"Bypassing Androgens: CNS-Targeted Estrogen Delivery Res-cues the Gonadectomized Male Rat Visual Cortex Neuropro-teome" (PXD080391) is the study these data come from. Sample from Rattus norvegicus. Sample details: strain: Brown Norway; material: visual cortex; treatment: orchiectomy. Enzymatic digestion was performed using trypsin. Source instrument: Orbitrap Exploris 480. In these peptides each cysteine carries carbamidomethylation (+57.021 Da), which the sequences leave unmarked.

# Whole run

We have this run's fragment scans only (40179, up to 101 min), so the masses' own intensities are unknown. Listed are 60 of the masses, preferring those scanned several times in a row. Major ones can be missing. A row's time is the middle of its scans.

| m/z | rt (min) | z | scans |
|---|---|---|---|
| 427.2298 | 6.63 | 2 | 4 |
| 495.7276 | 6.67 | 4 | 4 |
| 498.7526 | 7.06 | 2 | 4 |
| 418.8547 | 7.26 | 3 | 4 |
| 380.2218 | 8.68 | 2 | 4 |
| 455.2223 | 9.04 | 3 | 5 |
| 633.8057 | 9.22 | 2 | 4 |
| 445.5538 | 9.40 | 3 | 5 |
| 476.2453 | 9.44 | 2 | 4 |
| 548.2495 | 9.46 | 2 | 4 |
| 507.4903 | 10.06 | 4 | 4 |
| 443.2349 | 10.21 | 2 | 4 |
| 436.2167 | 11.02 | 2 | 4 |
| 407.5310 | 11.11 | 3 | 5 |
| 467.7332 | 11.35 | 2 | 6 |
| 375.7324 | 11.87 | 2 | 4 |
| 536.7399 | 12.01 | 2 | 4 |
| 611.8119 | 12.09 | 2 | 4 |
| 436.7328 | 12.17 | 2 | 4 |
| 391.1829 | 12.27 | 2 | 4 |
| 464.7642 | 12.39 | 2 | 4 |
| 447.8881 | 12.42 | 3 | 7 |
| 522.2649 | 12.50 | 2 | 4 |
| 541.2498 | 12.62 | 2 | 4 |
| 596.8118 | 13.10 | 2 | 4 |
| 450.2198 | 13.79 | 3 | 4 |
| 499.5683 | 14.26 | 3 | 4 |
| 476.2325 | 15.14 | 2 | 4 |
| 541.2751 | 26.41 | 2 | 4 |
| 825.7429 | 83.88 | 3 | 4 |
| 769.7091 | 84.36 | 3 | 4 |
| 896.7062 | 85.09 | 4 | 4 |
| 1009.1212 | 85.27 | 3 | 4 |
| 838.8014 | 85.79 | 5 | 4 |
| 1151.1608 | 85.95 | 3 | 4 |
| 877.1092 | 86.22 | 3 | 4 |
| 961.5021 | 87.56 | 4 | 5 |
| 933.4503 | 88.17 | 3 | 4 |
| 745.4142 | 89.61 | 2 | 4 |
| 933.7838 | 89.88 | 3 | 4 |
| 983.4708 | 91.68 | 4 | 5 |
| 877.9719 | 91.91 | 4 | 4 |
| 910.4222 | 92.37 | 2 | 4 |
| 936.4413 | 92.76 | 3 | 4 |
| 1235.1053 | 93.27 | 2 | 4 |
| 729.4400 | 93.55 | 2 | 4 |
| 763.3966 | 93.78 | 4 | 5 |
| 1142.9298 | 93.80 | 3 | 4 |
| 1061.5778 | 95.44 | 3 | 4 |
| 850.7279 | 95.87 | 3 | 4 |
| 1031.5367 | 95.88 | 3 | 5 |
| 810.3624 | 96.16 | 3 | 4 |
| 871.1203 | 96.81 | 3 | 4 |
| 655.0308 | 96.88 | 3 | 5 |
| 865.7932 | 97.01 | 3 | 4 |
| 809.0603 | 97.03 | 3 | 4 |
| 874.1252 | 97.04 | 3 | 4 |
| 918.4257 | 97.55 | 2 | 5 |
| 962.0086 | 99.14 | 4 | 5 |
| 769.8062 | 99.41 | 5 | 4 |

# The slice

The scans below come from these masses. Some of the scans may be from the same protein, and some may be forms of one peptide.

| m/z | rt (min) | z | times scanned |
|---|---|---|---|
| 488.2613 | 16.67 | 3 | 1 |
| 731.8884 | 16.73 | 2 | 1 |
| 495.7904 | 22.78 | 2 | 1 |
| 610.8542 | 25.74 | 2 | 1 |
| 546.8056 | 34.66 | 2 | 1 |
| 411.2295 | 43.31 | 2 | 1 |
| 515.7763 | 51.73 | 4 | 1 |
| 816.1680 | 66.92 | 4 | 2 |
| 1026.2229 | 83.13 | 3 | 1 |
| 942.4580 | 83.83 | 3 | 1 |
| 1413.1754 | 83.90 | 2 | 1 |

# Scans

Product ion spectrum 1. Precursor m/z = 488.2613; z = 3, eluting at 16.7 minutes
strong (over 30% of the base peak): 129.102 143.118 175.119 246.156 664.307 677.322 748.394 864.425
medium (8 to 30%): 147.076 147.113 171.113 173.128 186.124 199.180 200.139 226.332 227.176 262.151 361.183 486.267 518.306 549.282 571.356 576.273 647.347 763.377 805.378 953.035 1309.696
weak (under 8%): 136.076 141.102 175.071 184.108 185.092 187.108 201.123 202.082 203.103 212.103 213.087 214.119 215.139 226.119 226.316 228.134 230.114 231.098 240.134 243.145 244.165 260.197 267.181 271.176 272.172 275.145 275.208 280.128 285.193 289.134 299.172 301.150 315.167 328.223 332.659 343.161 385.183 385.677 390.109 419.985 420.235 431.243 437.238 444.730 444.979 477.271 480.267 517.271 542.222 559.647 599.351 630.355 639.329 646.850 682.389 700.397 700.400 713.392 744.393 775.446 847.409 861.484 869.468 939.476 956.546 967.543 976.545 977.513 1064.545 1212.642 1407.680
Proposed peptides:
1. GKVNSITVDNCKK - firm
From: Adenylyl cyclase-associated protein 2 (Cap2, P52481)
Fragment ions: 147.113 is y1; 275.208 is y2; 549.282 is y4; 275.145 is y4^2; 664.307 is y5; 332.659 is y5^2; 763.377 is y6; 864.425 is y7; 977.513 is y8; 1064.545 is y9; 639.329 is y11^2; 186.124 is b2; 285.193 is b3; 486.267 is b5; 599.351 is b6; 700.400 is b7; 129.102 is y1-H2O; 267.181 is b3-H2O; 682.389 is b7-H2O; 571.356 is a6

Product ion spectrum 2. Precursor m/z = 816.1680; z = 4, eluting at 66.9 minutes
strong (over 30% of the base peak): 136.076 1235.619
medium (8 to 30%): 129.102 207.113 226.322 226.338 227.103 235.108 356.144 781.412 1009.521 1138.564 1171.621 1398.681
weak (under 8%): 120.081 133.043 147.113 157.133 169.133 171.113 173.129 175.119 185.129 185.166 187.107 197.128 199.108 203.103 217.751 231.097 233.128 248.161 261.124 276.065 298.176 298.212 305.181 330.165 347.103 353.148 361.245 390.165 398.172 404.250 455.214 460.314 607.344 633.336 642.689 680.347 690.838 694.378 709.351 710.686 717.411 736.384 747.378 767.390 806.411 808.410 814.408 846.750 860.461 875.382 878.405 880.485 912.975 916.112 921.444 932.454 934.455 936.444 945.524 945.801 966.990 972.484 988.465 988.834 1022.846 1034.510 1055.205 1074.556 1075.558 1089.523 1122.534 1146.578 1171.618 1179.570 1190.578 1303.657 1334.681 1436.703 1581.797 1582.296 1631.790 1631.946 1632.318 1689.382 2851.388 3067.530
Proposed peptides:
1. VPTISINKTEGCHLYLSKDALDCEIVSAK - good
From: Adenylyl cyclase-associated protein 2 (Cap2, P52481)
Fragment ions: 147.113 is y1; 305.181 is y3; 404.250 is y4; 806.411 is y7; 921.444 is y8; 1034.510 is y9; 912.975 is y16^2; 2851.388 is y25; 988.834 is y26^3; 1581.797 is y28^2; 197.128 is b2; 298.176 is b3; 129.102 is y1-H2O; 709.351 is y13-H2O^2; 767.390 is b14-NH3^2; 169.133 is a2; 133.043 is imm. C(cam); 136.076 is imm. Y; 1582.296 is y28^2 isotope
Likely also present: SFYPEEVSSM(ox)VLTK (2+, m/z 816.89): 235.108 is b2; 248.161 is y2; 361.245 is y3; 398.172 is b3; 460.314 is y4; 607.344 is y5; 694.378 is y6; 781.412 is y7; 880.485 is y8; 1009.521 is y9; 1138.564 is y10; 1235.619 is y11; 1398.681 is y12

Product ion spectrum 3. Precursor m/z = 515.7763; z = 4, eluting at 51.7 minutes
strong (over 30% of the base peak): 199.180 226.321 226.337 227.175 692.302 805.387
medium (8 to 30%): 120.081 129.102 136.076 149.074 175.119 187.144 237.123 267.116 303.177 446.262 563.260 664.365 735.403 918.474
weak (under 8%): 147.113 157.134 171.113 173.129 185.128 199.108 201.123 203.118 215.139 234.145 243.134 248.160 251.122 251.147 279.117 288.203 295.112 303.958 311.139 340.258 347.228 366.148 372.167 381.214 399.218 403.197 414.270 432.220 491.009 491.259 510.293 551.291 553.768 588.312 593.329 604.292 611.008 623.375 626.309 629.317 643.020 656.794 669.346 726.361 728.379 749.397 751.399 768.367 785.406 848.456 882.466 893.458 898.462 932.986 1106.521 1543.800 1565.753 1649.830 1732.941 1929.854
Relative to scan 2, the neutral mass is about 1201.57 Da lighter. Shared peaks include scan 2's y1. Moved by the same mass, divided by the ion's charge: scan 2's y25 to 1649.830 (y14 here), y26^3 to 588.312 (y15^3 here).
Proposed peptides:
1. VPTISINKTEGCHLYLSK - good
From: Adenylyl cyclase-associated protein 2 (Cap2, P52481)
Fragment ions: 147.113 is y1; 234.145 is y2; 347.228 is y3; 510.293 is y4; 623.375 is y5; 1106.521 is y9; 553.768 is y9^2; 604.292 is y10^2; 403.197 is y10^3; 1649.830 is y14; 588.312 is y15^3; 491.009 is y17^4; 129.102 is y1-H2O; 136.076 is imm. Y; 491.259 is y17^4 isotope
Likely also present: M(ox)FAAFPTTK (2+, m/z 515.26): 248.160 is y2; 295.112 is b2; 366.148 is b3; 446.262 is y4; 593.329 is y5; 664.365 is y6; 735.403 is y7; 882.466 is y8

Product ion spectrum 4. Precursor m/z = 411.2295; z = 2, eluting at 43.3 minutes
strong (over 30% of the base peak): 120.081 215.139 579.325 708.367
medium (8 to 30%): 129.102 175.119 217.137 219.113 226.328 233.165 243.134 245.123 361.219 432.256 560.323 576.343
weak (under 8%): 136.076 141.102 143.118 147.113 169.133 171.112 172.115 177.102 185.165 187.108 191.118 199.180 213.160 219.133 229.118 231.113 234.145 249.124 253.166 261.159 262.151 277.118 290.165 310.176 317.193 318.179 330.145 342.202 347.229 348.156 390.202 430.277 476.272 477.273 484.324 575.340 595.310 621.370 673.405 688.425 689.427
Proposed peptides:
1. LEFAVSR - firm
From: Adenylyl cyclase-associated protein 2 (Cap2, P52481)
Fragment ions: 175.119 is y1; 262.151 is y2; 361.219 is y3; 432.256 is y4; 579.325 is y5; 290.165 is y5^2; 708.367 is y6; 243.134 is b2; 390.202 is b3; 245.123 is y2-NH3; 215.139 is a2; 143.118 is int(AV-CO); 171.112 is int(AV); 187.108 is int(VS); 191.118 is int(FA-CO); 219.113 is int(FA); 249.124 is int(EF-CO); 277.118 is int(EF); 318.179 is int(FAV); 330.145 is int(EFA-H2O); 348.156 is int(EFA); 120.081 is imm. F

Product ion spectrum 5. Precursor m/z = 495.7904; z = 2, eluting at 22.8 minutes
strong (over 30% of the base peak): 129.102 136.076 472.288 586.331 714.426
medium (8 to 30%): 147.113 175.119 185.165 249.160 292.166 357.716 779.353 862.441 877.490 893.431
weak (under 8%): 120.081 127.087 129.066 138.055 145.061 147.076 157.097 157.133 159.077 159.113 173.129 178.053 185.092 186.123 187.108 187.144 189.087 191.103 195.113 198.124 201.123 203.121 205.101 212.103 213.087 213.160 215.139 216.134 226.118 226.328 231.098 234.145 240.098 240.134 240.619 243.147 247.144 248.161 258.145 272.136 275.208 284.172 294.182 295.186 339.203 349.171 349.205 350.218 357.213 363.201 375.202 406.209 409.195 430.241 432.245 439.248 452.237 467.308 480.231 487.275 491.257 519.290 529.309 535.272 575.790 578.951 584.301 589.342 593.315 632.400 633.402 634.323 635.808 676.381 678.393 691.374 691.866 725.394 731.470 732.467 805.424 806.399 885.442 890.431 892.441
Proposed peptides:
1. IYKNPSLR - firm
From: Adenylyl cyclase-associated protein 2 (Cap2, P52481)
Fragment ions: 175.119 is y1; 472.288 is y4; 586.331 is y5; 714.426 is y6; 357.716 is y6^2; 877.490 is y7; 439.248 is y7^2; 519.290 is b4; 349.205 is y6-NH3^2; 430.241 is y7-H2O^2; 249.160 is a2; 487.275 is p-NH3^2; 157.097 is int(PS-CO); 173.129 is int(SL-CO); 185.092 is int(PS); 201.123 is int(SL); 212.103 is int(NP); 243.147 is int(KN); 292.166 is int(YK); 406.209 is int(YKN); 136.076 is imm. Y

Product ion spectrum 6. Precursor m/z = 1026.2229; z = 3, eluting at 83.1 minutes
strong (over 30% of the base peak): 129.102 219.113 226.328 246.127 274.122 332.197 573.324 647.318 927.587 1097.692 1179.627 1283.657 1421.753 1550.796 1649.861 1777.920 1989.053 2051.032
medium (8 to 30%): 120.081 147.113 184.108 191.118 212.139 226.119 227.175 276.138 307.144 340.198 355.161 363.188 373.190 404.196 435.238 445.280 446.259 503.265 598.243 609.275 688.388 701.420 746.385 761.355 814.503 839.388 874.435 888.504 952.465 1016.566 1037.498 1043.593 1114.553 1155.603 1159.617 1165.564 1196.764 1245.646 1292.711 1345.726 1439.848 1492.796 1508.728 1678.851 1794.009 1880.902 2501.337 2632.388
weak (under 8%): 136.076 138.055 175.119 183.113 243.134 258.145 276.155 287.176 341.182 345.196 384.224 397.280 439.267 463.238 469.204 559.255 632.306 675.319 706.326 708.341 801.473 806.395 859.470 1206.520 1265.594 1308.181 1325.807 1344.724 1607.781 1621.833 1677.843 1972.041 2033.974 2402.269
Proposed peptides:
1. AFLLMVSQHQQPQENEVAVLLKPISEK - firm
From: Adenylyl cyclase-associated protein 2 (Cap2, P52481)
Fragment ions: 147.113 is y1; 276.155 is y2; 363.188 is y3; 573.324 is y5; 701.420 is y6; 814.503 is y7; 927.587 is y8; 1097.692 is y10; 1196.764 is y11; 1325.807 is y12; 1439.848 is y13; 1794.009 is y16; 2402.269 is y21; 2501.337 is y22; 2632.388 is y23; 219.113 is b2; 332.197 is b3; 445.280 is b4; 1155.603 is b10; 1283.657 is b11; 1880.902 is b16; 129.102 is y1-H2O; 258.145 is y2-H2O; 888.504 is y16-H2O^2; 1016.566 is y18-H2O^2; 1308.181 is y23-NH3^2; 2033.974 is b18-NH3; 1179.627 is b21-H2O^2; 191.118 is a2; 355.161 is int(PQE); 397.280 is int(AVLL); 469.204 is int(PQEN); 598.243 is int(PQENE); 120.081 is imm. F
Likely also present: M(ox)KQVEELYQSLLELGEK (2+, m/z 1027.03): 276.138 is b2; 404.196 is b3; 446.259 is y4; 503.265 is b4; 632.306 is b5; 688.388 is y6; 761.355 is b6; 801.473 is y7; 874.435 is b7; 1037.498 is b8; 1165.564 is b9; 1292.711 is y11; 1421.753 is y12; 1550.796 is y13; 1649.861 is y14; 1777.920 is y15

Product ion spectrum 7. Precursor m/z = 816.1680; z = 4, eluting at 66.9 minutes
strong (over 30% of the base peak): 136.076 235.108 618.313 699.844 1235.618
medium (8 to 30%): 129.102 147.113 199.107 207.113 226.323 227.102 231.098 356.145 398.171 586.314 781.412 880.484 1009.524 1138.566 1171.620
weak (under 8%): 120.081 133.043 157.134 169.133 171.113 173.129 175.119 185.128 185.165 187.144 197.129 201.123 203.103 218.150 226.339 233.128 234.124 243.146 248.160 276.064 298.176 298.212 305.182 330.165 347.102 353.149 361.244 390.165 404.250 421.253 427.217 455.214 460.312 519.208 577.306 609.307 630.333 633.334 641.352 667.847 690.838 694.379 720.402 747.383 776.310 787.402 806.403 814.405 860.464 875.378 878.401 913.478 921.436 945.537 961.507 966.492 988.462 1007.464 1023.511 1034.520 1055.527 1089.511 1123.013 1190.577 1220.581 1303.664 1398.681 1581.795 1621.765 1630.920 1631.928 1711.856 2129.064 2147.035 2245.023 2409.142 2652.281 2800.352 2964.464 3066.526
The same precursor as scan 2 and at about the same time. Shared peaks include that scan's b3, y1, y3, y4, y7, y8, y9 and y28^2.
Proposed peptides:
1. VPTISINKTEGCHLYLSKDALDCEIVSAK - good
From: Adenylyl cyclase-associated protein 2 (Cap2, P52481)
Fragment ions: 147.113 is y1; 218.150 is y2; 305.182 is y3; 404.250 is y4; 806.403 is y7; 921.436 is y8; 1034.520 is y9; 1220.581 is y11; 1711.856 is y15; 2409.142 is y21; 2964.464 is y26; 1581.795 is y28^2; 197.129 is b2; 298.176 is b3; 129.102 is y1-H2O; 201.123 is y2-NH3; 169.133 is a2; 133.043 is imm. C(cam); 136.076 is imm. Y
Likely also present: SFYPEEVSSM(ox)VLTK (2+, m/z 816.89): 235.108 is b2; 248.160 is y2; 361.244 is y3; 398.171 is b3; 460.312 is y4; 694.379 is y6; 781.412 is y7; 880.484 is y8; 1009.524 is y9; 1138.566 is y10; 1235.618 is y11; 1398.681 is y12

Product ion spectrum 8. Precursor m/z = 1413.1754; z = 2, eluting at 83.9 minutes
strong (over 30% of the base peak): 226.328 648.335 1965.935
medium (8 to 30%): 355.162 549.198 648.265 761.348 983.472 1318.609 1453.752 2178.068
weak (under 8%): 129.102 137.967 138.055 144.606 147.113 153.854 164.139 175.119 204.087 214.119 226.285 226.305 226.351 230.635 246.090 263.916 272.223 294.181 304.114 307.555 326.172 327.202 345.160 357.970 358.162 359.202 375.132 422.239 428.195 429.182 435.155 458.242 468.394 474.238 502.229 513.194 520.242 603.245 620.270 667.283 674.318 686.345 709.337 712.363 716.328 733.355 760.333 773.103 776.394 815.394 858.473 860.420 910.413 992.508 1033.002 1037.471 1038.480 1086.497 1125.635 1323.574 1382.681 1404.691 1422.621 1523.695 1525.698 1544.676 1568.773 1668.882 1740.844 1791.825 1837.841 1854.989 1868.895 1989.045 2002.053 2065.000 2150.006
Proposed peptides:
1. SSEMNVLVPQGDDYREFPIPEQFK - firm
From: Adenylyl cyclase-associated protein 2 (Cap2, P52481)
Fragment ions: 147.113 is y1; 294.181 is y2; 422.239 is y3; 648.335 is y5; 858.473 is y7; 1453.752 is y11; 1568.773 is y12; 1868.895 is y15; 1965.935 is y16; 983.472 is y16^2; 2065.000 is y17; 1033.002 is y17^2; 304.114 is b3; 435.155 is b4; 549.198 is b5; 648.265 is b6; 761.348 is b7; 860.420 is b8; 129.102 is y1-H2O; 620.270 is a6; 733.355 is a7; 214.119 is int(NV); 246.090 is int(MN); 327.202 is int(NVL); 345.160 is int(MNV); 355.162 is int(PEQ); 375.132 is int(EMN); 458.242 is int(MNVL); 502.229 is int(PEQF); 513.194 is int(PQGDD); 712.363 is int(PIPEQF)

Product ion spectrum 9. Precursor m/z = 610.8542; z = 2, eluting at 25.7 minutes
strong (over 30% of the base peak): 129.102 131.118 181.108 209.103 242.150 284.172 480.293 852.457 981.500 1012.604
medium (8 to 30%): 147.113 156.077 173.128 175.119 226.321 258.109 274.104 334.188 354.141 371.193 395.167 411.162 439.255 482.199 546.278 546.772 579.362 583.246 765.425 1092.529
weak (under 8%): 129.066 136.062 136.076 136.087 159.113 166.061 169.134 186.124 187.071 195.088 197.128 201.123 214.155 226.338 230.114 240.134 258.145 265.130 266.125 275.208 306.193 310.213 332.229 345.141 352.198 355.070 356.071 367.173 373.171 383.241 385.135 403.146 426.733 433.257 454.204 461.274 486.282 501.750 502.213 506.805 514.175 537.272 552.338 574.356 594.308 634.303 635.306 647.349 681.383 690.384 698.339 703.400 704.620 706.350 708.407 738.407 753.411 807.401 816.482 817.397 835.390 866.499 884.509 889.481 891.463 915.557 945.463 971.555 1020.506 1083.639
Proposed peptides:
1. HAPVLELEGKK - firm
From: Adenylyl cyclase-associated protein 2 (Cap2, P52481)
Fragment ions: 147.113 is y1; 275.208 is y2; 332.229 is y3; 461.274 is y4; 574.356 is y5; 703.400 is y6; 816.482 is y7; 915.557 is y8; 1012.604 is y9; 506.805 is y9^2; 1083.639 is y10; 209.103 is b2; 647.349 is b6; 889.481 is b8; 129.102 is y1-H2O; 181.108 is a2; 310.213 is int(PVL); 439.255 is int(PVLE); 552.338 is int(PVLEL); 681.383 is int(PVLELE)
Likely also present: LQESGEVPVHK (2+, m/z 611.83): 242.150 is b2; 284.172 is y2; 371.193 is b3; 383.241 is y3; 480.293 is y4; 579.362 is y5; 708.407 is y6; 765.425 is y7; 852.457 is y8; 981.500 is y9

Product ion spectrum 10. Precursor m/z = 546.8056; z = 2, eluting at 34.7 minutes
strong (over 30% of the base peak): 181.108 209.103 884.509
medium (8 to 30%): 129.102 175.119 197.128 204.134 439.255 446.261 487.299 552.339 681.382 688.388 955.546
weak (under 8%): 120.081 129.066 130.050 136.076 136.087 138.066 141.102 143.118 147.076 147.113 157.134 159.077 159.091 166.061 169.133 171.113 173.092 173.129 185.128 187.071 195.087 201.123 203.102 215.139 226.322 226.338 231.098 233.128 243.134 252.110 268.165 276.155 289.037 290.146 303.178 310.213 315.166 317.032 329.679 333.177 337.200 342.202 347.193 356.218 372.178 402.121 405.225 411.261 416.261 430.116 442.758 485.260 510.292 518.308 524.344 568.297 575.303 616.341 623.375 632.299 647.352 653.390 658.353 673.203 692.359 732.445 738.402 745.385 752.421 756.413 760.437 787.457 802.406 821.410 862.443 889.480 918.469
Against scan 9, this peptide measures about 128.10 Da lighter. The peaks in common include that scan's b2, b6, b8 and y1. Shifted by that mass: that scan's y3 to 204.134 (y2 here), y4 to 333.177 (y3 here), y5 to 446.261 (y4 here), y6 to 575.303 (y5 here), y7 to 688.388 (y6 here).
Proposed peptides:
1. HAPVLELEGK - firm
From: Adenylyl cyclase-associated protein 2 (Cap2, P52481)
Fragment ions: 147.113 is y1; 204.134 is y2; 333.177 is y3; 446.261 is y4; 575.303 is y5; 688.388 is y6; 787.457 is y7; 884.509 is y8; 442.758 is y8^2; 955.546 is y9; 209.103 is b2; 405.225 is b4; 518.308 is b5; 647.352 is b6; 760.437 is b7; 889.480 is b8; 129.102 is y1-H2O; 315.166 is y3-H2O; 181.108 is a2; 732.445 is a7; 159.077 is int(EG-CO); 169.133 is int(PV-CO); 187.071 is int(EG); 197.128 is int(PV); 215.139 is int(LE-CO); 243.134 is int(LE); 268.165 is int(APV); 310.213 is int(PVL); 342.202 is int(VLE); 356.218 is int(LEL); 372.178 is int(ELE); 439.255 is int(PVLE); 485.260 is int(LELE); 552.339 is int(PVLEL); 681.382 is int(PVLELE)

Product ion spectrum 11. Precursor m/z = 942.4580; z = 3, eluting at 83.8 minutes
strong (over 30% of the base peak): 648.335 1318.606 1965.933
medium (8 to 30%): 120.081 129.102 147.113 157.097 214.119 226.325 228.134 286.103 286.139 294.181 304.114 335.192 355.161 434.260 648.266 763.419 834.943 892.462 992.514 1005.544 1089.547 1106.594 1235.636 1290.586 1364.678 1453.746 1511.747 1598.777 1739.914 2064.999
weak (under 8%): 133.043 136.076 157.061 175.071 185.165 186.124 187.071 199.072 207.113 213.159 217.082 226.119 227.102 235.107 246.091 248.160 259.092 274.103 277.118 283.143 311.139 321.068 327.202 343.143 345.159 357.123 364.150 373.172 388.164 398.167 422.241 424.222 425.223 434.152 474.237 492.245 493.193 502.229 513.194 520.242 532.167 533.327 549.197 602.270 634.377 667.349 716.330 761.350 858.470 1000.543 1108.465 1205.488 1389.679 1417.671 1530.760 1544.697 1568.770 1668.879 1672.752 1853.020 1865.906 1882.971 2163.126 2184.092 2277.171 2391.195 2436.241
Same neutral mass as scan 8, at another charge and at about the same time. Shared peaks include that scan's y2, y3, y5, y7, y11, y12, y16 and y17.
Proposed peptides:
1. SSEMNVLVPQGDDYREFPIPEQFK - good
From: Adenylyl cyclase-associated protein 2 (Cap2, P52481)
Fragment ions: 147.113 is y1; 294.181 is y2; 422.241 is y3; 648.335 is y5; 858.470 is y7; 1005.544 is y8; 1453.746 is y11; 1568.770 is y12; 1965.933 is y16; 2064.999 is y17; 1089.547 is y18^2; 2277.171 is y19; 2391.195 is y20; 175.071 is b2; 304.114 is b3; 549.197 is b5; 648.266 is b6; 761.350 is b7; 129.102 is y1-H2O; 157.061 is b2-H2O; 286.103 is b3-H2O; 532.167 is b5-NH3; 283.143 is int(PQG); 327.202 is int(NVL); 345.159 is int(MNV); 355.161 is int(PEQ); 398.167 is int(PQGD); 502.229 is int(PEQF); 513.194 is int(PQGDD); 120.081 is imm. F; 136.076 is imm. Y
Likely also present: VGESFEETLEETVVSTK (2+, m/z 942.46): 157.097 is b2; 248.160 is y2; 286.139 is b3; 335.192 is y3; 373.172 is b4; 434.260 is y4; 520.242 is b5; 533.327 is y5; 634.377 is y6; 763.419 is y7; 892.462 is y8; 1106.594 is y10; 1235.636 is y11; 1364.678 is y12; 1511.747 is y13; 1598.777 is y14

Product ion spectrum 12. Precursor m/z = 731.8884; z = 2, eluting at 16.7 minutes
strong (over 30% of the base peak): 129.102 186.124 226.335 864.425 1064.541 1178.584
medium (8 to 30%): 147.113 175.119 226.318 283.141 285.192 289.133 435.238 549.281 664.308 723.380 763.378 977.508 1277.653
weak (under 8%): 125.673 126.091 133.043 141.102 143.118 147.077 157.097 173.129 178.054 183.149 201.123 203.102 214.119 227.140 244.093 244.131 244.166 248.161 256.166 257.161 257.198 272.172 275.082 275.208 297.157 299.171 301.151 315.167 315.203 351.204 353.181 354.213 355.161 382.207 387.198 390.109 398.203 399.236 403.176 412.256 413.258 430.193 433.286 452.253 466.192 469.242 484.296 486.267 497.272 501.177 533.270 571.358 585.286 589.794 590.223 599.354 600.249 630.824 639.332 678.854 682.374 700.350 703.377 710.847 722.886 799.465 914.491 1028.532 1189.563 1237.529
Same neutral mass as scan 1, at another charge and at about the same time. Recurring here: that scan's y2, y4, y5, y6, y7, y8, y9 and y11^2.
Proposed peptides:
1. GKVNSITVDNCKK - firm
From: Adenylyl cyclase-associated protein 2 (Cap2, P52481)
Fragment ions: 147.113 is y1; 275.208 is y2; 435.238 is y3; 549.281 is y4; 664.308 is y5; 763.378 is y6; 864.425 is y7; 977.508 is y8; 1064.541 is y9; 1178.584 is y10; 589.794 is y10^2; 1277.653 is y11; 639.332 is y11^2; 703.377 is y12^2; 186.124 is b2; 285.192 is b3; 399.236 is b4; 486.267 is b5; 599.354 is b6; 799.465 is b8; 914.491 is b9; 1028.532 is b10; 129.102 is y1-H2O; 382.207 is b4-NH3; 469.242 is b5-NH3; 257.198 is a3; 571.358 is a6; 722.886 is p-H2O^2; 723.380 is p-NH3^2; 173.129 is int(SI-CO); 201.123 is int(SI); 214.119 is int(VN); 275.082 is int(NC); 283.141 is int(VNS-H2O); 289.133 is int(CK); 297.157 is int(NSI-H2O); 301.151 is int(VNS); 315.167 is int(NSI); 390.109 is int(DNC); 403.176 is int(NCK); 430.193 is int(TVDN); 133.043 is imm. C(cam)

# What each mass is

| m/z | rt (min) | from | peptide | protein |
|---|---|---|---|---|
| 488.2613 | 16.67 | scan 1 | GKVNSITVDNCKK | Cap2 |
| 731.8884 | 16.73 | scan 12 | GKVNSITVDNCKK | Cap2 |
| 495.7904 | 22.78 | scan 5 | IYKNPSLR | Cap2 |
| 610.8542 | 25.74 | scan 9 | HAPVLELEGKK | Cap2 |
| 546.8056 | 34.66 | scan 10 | HAPVLELEGK | Cap2 |
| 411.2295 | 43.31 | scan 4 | LEFAVSR | Cap2 |
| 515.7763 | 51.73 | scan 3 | VPTISINKTEGCHLYLSK | Cap2 |
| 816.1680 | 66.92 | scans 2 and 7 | VPTISINKTEGCHLYLSKDALDCEIVSAK | Cap2 |
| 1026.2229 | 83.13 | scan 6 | AFLLMVSQHQQPQENEVAVLLKPISEK | Cap2 |
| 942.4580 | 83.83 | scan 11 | SSEMNVLVPQGDDYREFPIPEQFK | Cap2 |
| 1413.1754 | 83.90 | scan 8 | SSEMNVLVPQGDDYREFPIPEQFK | Cap2 |

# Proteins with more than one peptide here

- Scans 1, 2, 3, 4, 5, 6, 7, 8, 9, 10, 11 and 12: 9 peptides of Adenylyl cyclase-associated protein 2 (Cap2, P52481). These scans cover residues 11-17, 88-114, 287-294, 321-331, 368-380 and 408-460 of its 477 residues.